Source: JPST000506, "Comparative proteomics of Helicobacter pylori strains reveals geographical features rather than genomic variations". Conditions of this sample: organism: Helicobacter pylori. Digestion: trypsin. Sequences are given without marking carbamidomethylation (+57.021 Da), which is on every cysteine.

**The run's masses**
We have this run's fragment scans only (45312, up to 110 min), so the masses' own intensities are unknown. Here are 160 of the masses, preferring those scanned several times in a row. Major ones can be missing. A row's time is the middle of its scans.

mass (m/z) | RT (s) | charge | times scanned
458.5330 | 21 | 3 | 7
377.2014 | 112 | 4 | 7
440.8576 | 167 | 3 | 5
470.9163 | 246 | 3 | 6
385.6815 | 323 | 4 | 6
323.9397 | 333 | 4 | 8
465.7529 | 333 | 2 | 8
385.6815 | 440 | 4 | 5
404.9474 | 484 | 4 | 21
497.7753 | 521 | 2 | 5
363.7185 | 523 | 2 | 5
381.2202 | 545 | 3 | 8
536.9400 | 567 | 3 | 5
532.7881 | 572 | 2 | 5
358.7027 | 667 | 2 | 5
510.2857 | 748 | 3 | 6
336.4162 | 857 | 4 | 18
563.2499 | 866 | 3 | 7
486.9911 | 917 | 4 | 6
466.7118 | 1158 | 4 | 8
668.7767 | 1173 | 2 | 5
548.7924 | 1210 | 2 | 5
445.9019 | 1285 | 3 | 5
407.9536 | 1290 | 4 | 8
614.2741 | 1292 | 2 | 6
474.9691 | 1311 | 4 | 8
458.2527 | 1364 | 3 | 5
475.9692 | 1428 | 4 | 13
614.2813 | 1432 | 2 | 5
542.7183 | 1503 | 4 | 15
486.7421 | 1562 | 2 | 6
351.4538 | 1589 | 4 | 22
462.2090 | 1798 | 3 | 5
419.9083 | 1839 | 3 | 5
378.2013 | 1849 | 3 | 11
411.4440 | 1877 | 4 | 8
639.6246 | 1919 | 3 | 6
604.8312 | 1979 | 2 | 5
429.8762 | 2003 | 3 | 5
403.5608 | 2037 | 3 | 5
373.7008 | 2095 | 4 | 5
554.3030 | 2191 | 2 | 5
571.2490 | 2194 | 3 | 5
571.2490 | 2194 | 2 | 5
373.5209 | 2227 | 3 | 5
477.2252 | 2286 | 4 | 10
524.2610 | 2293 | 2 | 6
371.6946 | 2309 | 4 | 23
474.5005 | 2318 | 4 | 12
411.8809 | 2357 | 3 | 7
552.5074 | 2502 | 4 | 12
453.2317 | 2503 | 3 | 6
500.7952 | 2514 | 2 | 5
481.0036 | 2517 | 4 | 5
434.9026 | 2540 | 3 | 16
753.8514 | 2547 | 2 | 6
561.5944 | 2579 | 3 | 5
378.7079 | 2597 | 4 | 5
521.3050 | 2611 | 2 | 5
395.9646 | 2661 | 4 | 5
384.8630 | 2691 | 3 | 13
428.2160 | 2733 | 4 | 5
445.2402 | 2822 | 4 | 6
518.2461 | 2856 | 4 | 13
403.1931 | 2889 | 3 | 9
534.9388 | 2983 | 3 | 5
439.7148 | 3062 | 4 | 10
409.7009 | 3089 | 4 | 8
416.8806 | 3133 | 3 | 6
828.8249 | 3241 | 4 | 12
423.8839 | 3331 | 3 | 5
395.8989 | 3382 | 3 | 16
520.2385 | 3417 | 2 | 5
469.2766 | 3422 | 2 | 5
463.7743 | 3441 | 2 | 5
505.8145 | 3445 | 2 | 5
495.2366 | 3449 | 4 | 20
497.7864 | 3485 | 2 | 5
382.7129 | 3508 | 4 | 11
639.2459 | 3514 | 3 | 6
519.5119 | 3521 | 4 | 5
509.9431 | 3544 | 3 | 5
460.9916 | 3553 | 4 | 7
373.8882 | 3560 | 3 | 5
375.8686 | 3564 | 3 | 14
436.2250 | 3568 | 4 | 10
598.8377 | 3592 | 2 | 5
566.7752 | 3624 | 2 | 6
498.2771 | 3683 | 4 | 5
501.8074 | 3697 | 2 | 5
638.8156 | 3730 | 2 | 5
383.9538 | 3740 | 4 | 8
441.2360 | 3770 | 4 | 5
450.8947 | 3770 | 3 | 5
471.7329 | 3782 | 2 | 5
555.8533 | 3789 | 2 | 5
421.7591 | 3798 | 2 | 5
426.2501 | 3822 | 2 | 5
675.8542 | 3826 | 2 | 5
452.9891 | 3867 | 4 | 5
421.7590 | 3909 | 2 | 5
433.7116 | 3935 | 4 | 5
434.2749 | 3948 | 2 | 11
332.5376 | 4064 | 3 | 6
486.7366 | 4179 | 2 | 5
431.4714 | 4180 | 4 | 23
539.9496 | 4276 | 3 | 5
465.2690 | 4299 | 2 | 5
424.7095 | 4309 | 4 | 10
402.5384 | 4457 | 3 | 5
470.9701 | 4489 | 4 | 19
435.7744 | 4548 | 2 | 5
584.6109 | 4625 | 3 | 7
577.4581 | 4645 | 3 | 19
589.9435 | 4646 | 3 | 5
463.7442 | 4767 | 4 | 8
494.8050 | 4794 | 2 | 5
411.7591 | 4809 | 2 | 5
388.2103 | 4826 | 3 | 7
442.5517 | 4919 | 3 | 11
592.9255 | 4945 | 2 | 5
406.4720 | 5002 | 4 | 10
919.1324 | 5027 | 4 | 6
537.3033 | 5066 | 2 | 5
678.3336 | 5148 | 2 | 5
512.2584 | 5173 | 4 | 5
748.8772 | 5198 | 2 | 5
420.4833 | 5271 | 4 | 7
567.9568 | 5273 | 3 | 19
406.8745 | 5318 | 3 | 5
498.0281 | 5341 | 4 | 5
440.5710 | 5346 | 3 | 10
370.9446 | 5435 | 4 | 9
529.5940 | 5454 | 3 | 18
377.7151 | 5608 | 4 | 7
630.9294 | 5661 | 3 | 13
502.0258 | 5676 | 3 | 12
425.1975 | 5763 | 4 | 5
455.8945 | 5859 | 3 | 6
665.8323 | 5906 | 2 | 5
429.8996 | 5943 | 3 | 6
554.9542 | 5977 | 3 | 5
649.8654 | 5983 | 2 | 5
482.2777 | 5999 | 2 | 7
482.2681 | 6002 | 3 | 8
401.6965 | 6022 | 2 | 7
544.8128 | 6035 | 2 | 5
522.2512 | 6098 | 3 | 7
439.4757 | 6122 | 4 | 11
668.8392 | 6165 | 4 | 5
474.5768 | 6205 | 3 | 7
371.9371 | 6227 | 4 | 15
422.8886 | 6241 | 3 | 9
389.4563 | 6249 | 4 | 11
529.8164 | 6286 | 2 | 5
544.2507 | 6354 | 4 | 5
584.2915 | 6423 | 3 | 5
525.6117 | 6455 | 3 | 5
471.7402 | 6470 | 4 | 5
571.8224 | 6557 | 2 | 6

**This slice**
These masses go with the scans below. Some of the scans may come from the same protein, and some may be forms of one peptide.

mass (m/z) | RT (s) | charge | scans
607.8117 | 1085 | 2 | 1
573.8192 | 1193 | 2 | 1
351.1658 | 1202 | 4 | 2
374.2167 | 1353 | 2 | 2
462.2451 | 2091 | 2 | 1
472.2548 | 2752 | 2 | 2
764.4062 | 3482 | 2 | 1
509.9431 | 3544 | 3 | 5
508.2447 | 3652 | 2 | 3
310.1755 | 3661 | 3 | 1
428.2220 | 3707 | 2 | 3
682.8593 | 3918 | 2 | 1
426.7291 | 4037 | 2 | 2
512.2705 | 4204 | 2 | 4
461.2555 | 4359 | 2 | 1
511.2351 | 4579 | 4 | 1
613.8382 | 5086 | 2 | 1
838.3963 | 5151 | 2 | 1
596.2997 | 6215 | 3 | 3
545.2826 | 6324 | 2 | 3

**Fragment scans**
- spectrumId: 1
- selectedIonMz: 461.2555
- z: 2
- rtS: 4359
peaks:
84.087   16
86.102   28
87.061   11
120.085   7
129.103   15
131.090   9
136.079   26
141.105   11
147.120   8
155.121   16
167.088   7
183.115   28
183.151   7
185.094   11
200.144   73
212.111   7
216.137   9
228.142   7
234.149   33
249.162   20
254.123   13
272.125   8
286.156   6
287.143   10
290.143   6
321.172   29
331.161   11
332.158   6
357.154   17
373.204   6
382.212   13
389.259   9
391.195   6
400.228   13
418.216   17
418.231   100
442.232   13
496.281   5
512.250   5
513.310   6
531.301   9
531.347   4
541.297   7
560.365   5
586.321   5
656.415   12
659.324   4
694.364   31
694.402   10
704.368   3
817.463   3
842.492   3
Peak identities: y4 = 418.231, y2 = 234.149, y6 = 694.364, y3 = 321.172, y1-H2O = 129.103, y2-H2O = 216.137, y5 = 531.301, internal-PSS = 272.125, b3 = 391.195, y5-H2O = 513.310
Top candidate: NLYLPSSK [98%]
Source protein: Cytochrome c biogenesis protein CcsA (ccsA, A0ABD7CCV1)

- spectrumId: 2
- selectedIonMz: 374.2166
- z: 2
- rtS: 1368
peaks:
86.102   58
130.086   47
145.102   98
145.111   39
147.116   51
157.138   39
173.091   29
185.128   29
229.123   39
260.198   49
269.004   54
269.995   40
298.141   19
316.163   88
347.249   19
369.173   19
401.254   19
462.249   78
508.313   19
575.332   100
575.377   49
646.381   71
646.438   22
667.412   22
Peak identities: y5 = 575.332, y4 = 462.249, y6 = 646.381, y2 = 260.198, y1-NH3 = 130.086, b2 = 173.091
Top candidate: TAIDSLK [95%]
Source protein: PDZ domain-containing protein (F7218_02155, A0A7K1NZ75)

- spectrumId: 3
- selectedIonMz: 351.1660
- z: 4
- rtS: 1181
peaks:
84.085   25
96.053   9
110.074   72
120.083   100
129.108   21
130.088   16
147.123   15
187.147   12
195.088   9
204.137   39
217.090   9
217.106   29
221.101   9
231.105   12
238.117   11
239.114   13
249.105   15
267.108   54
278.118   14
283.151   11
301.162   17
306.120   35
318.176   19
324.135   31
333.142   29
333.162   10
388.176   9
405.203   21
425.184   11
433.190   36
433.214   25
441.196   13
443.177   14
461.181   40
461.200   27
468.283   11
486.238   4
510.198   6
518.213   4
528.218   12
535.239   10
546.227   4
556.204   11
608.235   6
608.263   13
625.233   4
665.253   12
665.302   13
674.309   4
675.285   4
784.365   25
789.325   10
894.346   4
Peak identities: imm F = 120.083, imm H = 110.074, b2 = 267.108, b4 = 461.181, y2 = 204.137, a4 = 433.190, b3-H2O = 306.120, b3 = 324.135, b6 2+ = 333.142, y4 = 405.203, y3 = 318.176, y1-NH3 = 130.088, b4-H2O = 443.177, a2 = 239.114, b5 = 608.263, y4-NH3 = 388.176, internal-GH = 195.088
Top candidate: HEGHFGFNASNGK [99%]
Source protein: Chaperonin GroEL (groEL, P42383)

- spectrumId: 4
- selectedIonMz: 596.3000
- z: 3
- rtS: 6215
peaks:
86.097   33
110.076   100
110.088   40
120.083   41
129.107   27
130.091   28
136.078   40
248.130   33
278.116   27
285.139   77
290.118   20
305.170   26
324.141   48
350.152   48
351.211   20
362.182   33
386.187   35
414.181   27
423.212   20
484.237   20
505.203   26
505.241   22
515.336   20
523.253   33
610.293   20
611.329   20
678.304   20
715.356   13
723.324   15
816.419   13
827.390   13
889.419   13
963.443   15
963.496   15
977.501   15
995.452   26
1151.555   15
Peak identities: b2 = 285.139, imm F = 120.083, imm Y = 136.078, b3 = 386.187, imm L/I = 86.097, b6 2+ = 362.182, b9 = 995.452, y9 = 963.496, y11 = 1151.555, y15-H2O 2+ = 816.419
Top candidate: HFTHLSTGNYNPLSAK [90%]
Source protein: a variant or close relative of Polyphosphate kinase (ppk, A0A7K1NYU7)

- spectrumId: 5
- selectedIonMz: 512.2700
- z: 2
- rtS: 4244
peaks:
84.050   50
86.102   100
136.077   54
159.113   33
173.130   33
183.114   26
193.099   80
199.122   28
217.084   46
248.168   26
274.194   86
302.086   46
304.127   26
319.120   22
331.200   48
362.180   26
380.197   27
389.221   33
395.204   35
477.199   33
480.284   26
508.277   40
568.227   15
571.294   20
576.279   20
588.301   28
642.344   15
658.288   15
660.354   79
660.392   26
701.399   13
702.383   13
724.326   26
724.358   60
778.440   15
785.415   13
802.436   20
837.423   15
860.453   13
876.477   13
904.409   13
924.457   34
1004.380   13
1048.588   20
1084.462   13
Peak identities: y6-CH4SO = 660.354, y6 = 724.358, y3-CH4SO = 331.200, y4 = 508.277, y8 = 924.457, a2 = 159.113, y7 = 837.423
Top candidate: VSISEIM[+15.9949]TK [80%] / GYTLQADVR picked at isotope +1 [10%]
Different peptides fit this precursor.
Source protein: a variant or close relative of PDZ domain-containing protein (F7218_02155, A0A7K1NZ75), if the peptide is right

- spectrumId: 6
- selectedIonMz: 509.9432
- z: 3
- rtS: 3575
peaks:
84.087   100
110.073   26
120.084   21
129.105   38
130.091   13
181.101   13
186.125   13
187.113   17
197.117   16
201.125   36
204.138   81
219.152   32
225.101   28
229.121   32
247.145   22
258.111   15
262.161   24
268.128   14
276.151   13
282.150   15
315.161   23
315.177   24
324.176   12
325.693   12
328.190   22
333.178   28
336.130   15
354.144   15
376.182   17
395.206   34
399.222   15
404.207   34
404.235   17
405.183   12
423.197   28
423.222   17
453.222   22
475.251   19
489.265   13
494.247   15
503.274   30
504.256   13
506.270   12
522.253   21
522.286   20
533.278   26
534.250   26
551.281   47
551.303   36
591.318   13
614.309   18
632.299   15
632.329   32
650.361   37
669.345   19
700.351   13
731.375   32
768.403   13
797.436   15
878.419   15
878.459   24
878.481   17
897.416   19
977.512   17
Peak identities: b6 = 650.361, b5 = 551.303, y4 = 404.207, y6 = 632.329, y5 = 503.274, y3 = 333.178, internal-PTSH = 423.197, imm H = 110.073, b5-H2O = 533.278, y8 = 878.459, y3-H2O = 315.161, internal-VFVE = 475.251, y6-H2O = 614.309, b8-H2O = 878.481, y9 = 977.512, b7 2+ = 399.222, b7 = 797.436, y2-H2O = 186.125, y9 2+ = 489.265, y13 2+ = 700.351, b5 2+ = 276.151
Top candidate: KPTSHVFVEVAEGK [99%]
Source protein: Large ribosomal subunit protein uL22 (rplV, P56047)

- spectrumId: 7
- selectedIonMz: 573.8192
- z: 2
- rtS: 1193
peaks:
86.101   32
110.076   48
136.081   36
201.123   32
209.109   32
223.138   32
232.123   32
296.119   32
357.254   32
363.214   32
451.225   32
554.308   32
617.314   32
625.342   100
Peak identities: y5 = 625.342, b2 = 201.123, y4 = 554.308
Top candidate: ISAHLAHEIR [90%]
Source protein: Sensor histidine kinase FlgS (flgS, O25026)

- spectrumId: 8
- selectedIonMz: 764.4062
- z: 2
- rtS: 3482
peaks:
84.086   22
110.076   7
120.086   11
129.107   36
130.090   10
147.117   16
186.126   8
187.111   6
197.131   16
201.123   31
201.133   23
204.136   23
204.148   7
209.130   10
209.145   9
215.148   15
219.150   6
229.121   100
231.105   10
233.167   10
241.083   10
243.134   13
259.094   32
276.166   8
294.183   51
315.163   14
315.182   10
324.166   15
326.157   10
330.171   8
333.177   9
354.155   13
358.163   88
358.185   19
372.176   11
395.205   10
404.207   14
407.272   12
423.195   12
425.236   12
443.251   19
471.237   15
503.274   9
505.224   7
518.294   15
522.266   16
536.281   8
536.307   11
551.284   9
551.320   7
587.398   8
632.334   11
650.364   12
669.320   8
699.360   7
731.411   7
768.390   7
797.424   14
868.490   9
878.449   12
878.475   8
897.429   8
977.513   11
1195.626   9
The same neutral mass as scan 6, in a different charge state, but 2 min earlier. The peaks in common include scan 6's b6, b7, y3, y4, y5, y8 and y9.
Peak identities: y2 = 204.136, y4 = 404.207, y3-H2O = 315.163, b7 = 797.424, b6 = 650.364, y8 = 878.449, y9 = 977.513, b6-H2O = 632.334, b2-NH3 = 209.130, b11 = 1195.626, y5 = 503.274, b5 = 551.284, y3 = 333.177, b8-H2O = 878.475
Top candidate: KPTSHVFVEVAEGK [99%]
Source protein: Large ribosomal subunit protein uL22 (rplV, P56047)

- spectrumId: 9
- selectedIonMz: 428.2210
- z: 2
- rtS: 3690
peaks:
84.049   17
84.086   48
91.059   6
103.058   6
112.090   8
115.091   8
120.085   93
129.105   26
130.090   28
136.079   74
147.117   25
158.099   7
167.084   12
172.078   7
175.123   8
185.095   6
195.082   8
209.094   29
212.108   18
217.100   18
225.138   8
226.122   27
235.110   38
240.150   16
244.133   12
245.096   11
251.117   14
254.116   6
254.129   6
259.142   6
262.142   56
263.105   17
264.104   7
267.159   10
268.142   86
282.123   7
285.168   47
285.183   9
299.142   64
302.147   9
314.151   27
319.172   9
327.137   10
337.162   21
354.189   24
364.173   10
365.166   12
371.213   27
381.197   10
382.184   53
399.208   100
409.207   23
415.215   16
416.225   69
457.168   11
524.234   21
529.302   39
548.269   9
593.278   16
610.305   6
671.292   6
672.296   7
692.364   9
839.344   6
Peak identities: y4 = 416.225, a2 = 299.142, y5 = 529.302, b2 = 327.137, y6 = 692.364, y3 = 319.172, y3-NH3 = 302.147
Top candidate: YYLPSGR [90%]
Source protein: PDZ domain-containing protein (F7218_02155, A0A7K1NZ75)
Further peaks fit a co-eluting peptide: QRNPNFDFDK/3 at m/z 427.54, with b2 = 285.168, b3 = 399.208, y3 = 409.207, y4 = 524.234, b5 = 610.305

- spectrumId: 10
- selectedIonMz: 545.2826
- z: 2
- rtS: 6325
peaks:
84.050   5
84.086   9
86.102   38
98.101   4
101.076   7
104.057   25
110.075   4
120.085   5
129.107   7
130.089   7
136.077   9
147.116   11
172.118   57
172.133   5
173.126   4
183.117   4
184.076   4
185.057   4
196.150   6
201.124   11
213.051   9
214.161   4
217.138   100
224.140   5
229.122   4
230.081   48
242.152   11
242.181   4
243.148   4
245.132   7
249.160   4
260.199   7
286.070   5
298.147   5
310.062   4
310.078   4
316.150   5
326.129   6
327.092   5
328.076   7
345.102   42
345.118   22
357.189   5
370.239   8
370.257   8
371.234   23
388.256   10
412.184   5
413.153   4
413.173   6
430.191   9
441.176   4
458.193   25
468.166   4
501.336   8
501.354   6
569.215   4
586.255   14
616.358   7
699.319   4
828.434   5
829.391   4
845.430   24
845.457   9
Peak identities: a2 = 217.138, internal-NDD = 345.102, y7 = 845.430, y3-NH3 = 371.234, y3 = 388.256, y4 = 501.336, y2 = 260.199, y1-NH3 = 130.089, y5 = 616.358, b2 = 245.132, y6-H2O 2+ = 357.189
Top candidate: MINDDIQLK [99%]
Source protein: PDZ domain-containing protein (F7218_02155, A0A7K1NZ75)

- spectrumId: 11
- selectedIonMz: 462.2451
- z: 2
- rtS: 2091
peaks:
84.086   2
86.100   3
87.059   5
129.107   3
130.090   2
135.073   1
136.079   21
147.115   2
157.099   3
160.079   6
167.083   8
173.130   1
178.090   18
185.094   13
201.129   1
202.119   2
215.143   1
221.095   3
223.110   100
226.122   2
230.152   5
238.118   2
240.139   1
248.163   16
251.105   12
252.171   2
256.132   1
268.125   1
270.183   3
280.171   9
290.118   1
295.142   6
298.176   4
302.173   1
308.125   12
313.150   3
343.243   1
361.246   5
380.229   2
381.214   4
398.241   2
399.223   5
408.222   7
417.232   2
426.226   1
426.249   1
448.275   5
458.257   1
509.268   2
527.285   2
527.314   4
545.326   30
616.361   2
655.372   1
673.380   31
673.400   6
Peak identities: a2 = 223.110, y7 = 673.380, y5 = 545.326, y2 = 248.163, internal-PS = 185.094, b3 = 308.125, b2 = 251.105, internal-PS-H2O = 167.083, internal-PSIT = 399.223, y3 = 361.246, y2-H2O = 230.152, y4 = 448.275, internal-PSI = 298.176, y5-H2O = 527.314, internal-GAPS = 313.150, internal-PS-CO = 157.099, y1 = 147.115, y6 = 616.361, y7-H2O = 655.372, internal-SIT = 302.173, b3-H2O = 290.118
Top candidate: SYGAPSITK [99%]
Source protein: Chaperonin GroEL (groEL, P42383)

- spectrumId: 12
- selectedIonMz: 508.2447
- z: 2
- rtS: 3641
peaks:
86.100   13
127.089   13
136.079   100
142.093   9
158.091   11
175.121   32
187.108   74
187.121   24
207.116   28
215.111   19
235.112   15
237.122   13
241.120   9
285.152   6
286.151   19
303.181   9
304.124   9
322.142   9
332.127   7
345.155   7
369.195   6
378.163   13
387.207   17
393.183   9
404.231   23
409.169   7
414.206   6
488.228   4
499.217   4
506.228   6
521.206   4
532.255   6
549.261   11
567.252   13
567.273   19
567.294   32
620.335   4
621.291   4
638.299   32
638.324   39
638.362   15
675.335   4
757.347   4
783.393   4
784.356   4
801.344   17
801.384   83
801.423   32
Peak identities: imm Y = 136.079, y7 = 801.384, a2 = 187.108, y6 = 638.324, y1 = 175.121, y5 = 567.294, internal-YA-CO = 207.116, y4 = 404.231, y3-NH3 = 286.151, y4-NH3 = 387.207, internal-YA = 235.112, b3 = 378.163, y1-NH3 = 158.091, y3 = 303.181, internal-YTG = 322.142, internal-AYTG = 393.183, y6-NH3 = 621.291, y7-NH3 = 784.356, y7-H2O = 783.393
Top candidate: DVYAYTGAR [99%]
Source protein: S-adenosyl-l-methionine hydroxide adenosyltransferase family protein (RGC53_06820, A0AAW8XE94)

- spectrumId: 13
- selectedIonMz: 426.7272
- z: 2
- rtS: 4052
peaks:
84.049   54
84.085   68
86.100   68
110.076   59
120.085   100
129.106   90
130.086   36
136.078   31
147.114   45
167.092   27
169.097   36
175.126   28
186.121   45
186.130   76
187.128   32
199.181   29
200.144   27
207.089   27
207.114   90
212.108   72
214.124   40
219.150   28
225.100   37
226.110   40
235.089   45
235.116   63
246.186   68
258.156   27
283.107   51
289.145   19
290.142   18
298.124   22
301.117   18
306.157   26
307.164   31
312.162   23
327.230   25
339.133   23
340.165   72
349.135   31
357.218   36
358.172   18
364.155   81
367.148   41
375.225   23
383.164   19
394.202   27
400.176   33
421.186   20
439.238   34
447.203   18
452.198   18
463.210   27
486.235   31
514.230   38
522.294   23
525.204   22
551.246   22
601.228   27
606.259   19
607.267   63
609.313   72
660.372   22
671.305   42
Peak identities: y5 = 609.313, y2 = 246.186, b6 = 607.267, y1 = 147.114, y1-NH3 = 130.086, y3-H2O = 357.218, y4 = 522.294, y3 = 375.225
Top candidate: SGVSFEVK [90%]
Source protein: Restriction endonuclease (RGC53_05350, A0AAW8XEG7)

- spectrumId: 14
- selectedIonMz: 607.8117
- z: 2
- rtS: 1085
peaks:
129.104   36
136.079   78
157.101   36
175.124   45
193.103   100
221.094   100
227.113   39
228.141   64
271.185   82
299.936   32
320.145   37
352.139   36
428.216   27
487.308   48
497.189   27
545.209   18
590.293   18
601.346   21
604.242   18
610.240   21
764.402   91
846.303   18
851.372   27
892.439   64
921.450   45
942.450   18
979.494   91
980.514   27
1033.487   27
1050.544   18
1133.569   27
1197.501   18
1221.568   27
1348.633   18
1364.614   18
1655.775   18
Peak identities: -
Top candidate: unknown

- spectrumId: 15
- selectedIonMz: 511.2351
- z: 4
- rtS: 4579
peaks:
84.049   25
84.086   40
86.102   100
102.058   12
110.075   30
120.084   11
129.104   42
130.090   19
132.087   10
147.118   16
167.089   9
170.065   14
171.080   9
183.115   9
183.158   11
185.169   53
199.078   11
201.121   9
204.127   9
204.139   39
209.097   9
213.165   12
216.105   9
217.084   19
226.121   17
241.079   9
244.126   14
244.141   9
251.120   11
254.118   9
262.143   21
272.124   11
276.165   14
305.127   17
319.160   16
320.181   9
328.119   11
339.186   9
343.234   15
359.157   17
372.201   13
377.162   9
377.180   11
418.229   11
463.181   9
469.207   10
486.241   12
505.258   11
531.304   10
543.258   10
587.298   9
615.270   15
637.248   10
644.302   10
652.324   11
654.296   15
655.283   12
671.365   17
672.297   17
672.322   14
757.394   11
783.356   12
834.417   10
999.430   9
Peak identities: y2 = 262.143, b6 = 672.297, y3-H2O = 359.157, b5 = 615.270, b6-H2O = 654.296, y2-H2O = 244.126, b3 = 372.201, b4 = 486.241, b6-NH3 = 655.283, y6 = 783.356, y4 = 505.258, y5 = 652.324, b4-NH3 = 469.207, a6 = 644.302, y8 = 999.430, y3 = 377.162
Top candidate: TNRNEGIEESEMFKDDK [99%]
Source protein: Cytochrome c biogenesis protein CcsA (ccsA, A0ABD7CCV1)

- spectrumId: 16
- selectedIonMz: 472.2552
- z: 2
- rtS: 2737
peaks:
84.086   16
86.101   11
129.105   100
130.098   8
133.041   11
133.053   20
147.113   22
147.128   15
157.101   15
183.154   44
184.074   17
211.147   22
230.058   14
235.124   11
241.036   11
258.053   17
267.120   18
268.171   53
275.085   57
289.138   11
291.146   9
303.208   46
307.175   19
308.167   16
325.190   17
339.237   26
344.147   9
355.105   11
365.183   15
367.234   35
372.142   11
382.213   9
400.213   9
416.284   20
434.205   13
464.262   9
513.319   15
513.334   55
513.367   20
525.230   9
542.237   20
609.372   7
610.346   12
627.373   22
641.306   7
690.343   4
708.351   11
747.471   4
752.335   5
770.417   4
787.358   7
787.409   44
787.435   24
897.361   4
Peak identities: a2 = 129.105, y5 = 513.334, y3 = 303.208, y7 = 787.409, internal-PIGV = 367.234, y1 = 147.113, y6 = 627.373, y4 = 416.284, y6-NH3 = 610.346, a3 = 289.138, imm C(cam) = 133.041, b6 = 641.306
Top candidate: GVCNPIGVK [99%]
Source protein: Phospho-2-dehydro-3-deoxyheptonate aldolase (HGK51_00620, A0ABD7CAH2)

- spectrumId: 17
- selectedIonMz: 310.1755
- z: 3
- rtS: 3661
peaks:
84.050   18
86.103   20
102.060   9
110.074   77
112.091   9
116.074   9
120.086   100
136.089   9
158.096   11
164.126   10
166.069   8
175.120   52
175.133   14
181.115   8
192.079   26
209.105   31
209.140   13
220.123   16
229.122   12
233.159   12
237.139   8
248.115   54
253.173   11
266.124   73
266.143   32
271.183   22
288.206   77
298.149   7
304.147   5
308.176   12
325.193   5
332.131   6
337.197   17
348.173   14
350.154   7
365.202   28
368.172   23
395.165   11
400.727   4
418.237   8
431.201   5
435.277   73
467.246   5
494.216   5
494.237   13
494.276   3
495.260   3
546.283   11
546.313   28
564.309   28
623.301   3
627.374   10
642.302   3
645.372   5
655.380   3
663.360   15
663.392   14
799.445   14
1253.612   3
Peak identities: y2 = 288.206, imm H = 110.074, y3 = 435.277, b3 = 266.124, b3-H2O = 248.115, y1 = 175.120, y4-H2O = 546.313, y4 = 564.309, b4 = 365.202, y2-NH3 = 271.183, y5 = 663.392, b5 = 494.237, internal-AHV = 308.176, y1-NH3 = 158.096, y3-NH3 = 418.237, y5-H2O = 645.372, y6 2+ = 400.727, b6-H2O = 623.301
Top candidate: GAHVEFLR [99%]
Source protein: Phospho-2-dehydro-3-deoxyheptonate aldolase (HGK51_00620, A0ABD7CAH2)

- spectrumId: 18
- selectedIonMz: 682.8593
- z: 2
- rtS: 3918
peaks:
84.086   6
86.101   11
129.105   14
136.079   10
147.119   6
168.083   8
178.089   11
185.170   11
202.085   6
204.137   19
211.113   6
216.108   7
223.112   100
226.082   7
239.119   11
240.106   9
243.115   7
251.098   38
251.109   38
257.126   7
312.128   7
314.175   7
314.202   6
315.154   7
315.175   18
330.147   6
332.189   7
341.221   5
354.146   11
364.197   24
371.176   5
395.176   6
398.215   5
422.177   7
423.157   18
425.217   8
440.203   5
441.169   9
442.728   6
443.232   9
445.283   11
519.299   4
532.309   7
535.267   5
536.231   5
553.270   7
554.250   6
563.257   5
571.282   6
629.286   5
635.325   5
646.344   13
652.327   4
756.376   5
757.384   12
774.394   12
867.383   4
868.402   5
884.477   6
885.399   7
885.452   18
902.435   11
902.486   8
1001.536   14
Peak identities: a2 = 223.112, b2 = 251.098, y2 = 204.137, y8-NH3 = 885.452, y9 = 1001.536, y6 = 646.344, y7-NH3 = 757.384, y4 = 445.283, b8-H2O = 902.435, imm Y = 136.079, y8-NH3 2+ = 443.232, y8 = 902.486, internal-QQ = 257.126, y3 = 332.189, y5 = 532.309, y8-H2O 2+ = 442.728, internal-LVQ = 341.221
Top candidate: SYLVQQNSIQGK [99%]
Source protein: Sensor histidine kinase FlgS (flgS, O25026)

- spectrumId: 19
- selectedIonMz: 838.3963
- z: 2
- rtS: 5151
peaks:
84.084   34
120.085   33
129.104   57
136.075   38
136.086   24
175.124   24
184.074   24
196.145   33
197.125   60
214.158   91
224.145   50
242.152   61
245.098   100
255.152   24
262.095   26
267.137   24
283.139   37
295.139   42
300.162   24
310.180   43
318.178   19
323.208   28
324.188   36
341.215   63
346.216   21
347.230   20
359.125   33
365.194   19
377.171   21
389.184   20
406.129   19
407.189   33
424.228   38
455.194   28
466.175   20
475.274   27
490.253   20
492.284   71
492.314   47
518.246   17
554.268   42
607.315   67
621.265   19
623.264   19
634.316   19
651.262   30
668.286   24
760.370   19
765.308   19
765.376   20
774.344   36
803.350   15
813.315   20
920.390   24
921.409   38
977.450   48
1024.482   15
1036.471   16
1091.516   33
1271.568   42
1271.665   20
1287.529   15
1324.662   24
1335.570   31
Peak identities: a2 = 214.158, b3 = 341.215, b2 = 242.152, y8 = 977.450, y2 = 310.180, imm Y = 136.075, b3-NH3 = 324.188, y9 = 1091.516, y3-NH3 = 407.189, b3-H2O = 323.208, y6 = 765.376, y5-NH3 = 634.316
Top candidate: QLVPM[+15.9949]NPDNQVNYK [90%]
Source protein: Restriction endonuclease (RGC53_05350, A0AAW8XEG7)

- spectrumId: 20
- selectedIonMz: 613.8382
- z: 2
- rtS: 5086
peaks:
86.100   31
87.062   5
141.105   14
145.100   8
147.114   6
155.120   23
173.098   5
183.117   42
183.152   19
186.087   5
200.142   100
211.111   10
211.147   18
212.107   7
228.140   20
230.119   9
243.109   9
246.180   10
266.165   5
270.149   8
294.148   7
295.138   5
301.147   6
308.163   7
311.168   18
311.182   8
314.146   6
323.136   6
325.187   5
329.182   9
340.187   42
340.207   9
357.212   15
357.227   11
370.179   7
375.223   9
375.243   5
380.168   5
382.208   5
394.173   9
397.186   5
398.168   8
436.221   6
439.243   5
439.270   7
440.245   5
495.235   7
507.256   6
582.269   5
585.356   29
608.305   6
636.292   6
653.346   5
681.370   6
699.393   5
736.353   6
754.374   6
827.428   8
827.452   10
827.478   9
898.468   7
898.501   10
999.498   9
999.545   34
Peak identities: a2 = 200.142, internal-PIE = 340.187, y10 = 999.545, y5 = 585.356, b3-H2O = 311.168, y3-H2O = 357.212, b2-NH3 = 211.111, y2 = 246.180, y8 = 827.452, y9 = 898.501, internal-GAN = 243.109, b3 = 329.182, y3 = 375.223, internal-AGAN = 314.146, y1 = 147.114, b4-H2O = 382.208, y6 = 699.393, internal-NPI = 325.187
Top candidate: NITAGANPIEVK [99%]
Source protein: Chaperonin GroEL (groEL, P42383)

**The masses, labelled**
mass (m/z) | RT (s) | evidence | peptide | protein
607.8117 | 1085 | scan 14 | unassigned | -
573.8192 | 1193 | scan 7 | ISAHLAHEIR | flgS
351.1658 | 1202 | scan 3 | HEGHFGFNASNGK | groEL
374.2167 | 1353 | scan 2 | TAIDSLK | PDZ domain-containing protein (A0A7K1NZ75)
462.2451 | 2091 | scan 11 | SYGAPSITK | groEL
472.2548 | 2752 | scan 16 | GVCNPIGVK | Phospho-2-dehydro-3-deoxyheptonate aldolase (A0ABD7CAH2)
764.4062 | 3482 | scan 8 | KPTSHVFVEVAEGK | rplV
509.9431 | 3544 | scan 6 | KPTSHVFVEVAEGK | rplV
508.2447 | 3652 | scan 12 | DVYAYTGAR | S-adenosyl-l-methionine hydroxide adenosyltransferase family protein (A0AAW8XE94)
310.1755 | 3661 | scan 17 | GAHVEFLR | Phospho-2-dehydro-3-deoxyheptonate aldolase (A0ABD7CAH2)
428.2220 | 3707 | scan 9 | YYLPSGR | PDZ domain-containing protein (A0A7K1NZ75)
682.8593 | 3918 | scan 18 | SYLVQQNSIQGK | flgS
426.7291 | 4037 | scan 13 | SGVSFEVK | Restriction endonuclease (A0AAW8XEG7)
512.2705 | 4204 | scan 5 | VSISEIM[+15.9949]TK (uncertain) | a variant or close relative of PDZ domain-containing protein (A0A7K1NZ75), if the peptide is right
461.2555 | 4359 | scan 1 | NLYLPSSK | ccsA
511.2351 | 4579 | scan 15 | TNRNEGIEESEMFKDDK | ccsA
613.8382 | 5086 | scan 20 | NITAGANPIEVK | groEL
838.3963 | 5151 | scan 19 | QLVPM[+15.9949]NPDNQVNYK | Restriction endonuclease (A0AAW8XEG7)
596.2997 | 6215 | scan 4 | HFTHLSTGNYNPLSAK | a variant or close relative of ppk
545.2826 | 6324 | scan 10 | MINDDIQLK | PDZ domain-containing protein (A0A7K1NZ75)

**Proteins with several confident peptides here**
- Scans 1 and 15: 2 peptides of Cytochrome c biogenesis protein CcsA (ccsA, A0ABD7CCV1). These scans cover residues 201-217 and 612-619 of its 936 residues.
- Scans 2, 9 and 10: 3 peptides of PDZ domain-containing protein (F7218_02155, A0A7K1NZ75). These scans cover residues 352-358 and 427-442 of its 459 residues. Scan 5 may belong here too.
- Scans 3, 11 and 20: 3 peptides of Chaperonin GroEL (groEL, P42383). These scans cover residues 42-50, 105-116 and 469-481 of its 546 residues.
- Scans 7 and 18: 2 peptides of Sensor histidine kinase FlgS (flgS, O25026). These scans cover residues 140-151 and 174-183 of its 381 residues.
- Scans 13 and 19: 2 peptides of Restriction endonuclease (RGC53_05350, A0AAW8XEG7). These scans cover residues 73-80 and 144-157 of its 182 residues.
- Scans 16 and 17: 2 peptides of Phospho-2-dehydro-3-deoxyheptonate aldolase (HGK51_00620, A0ABD7CAH2). These scans cover residues 274-290 of its 449 residues.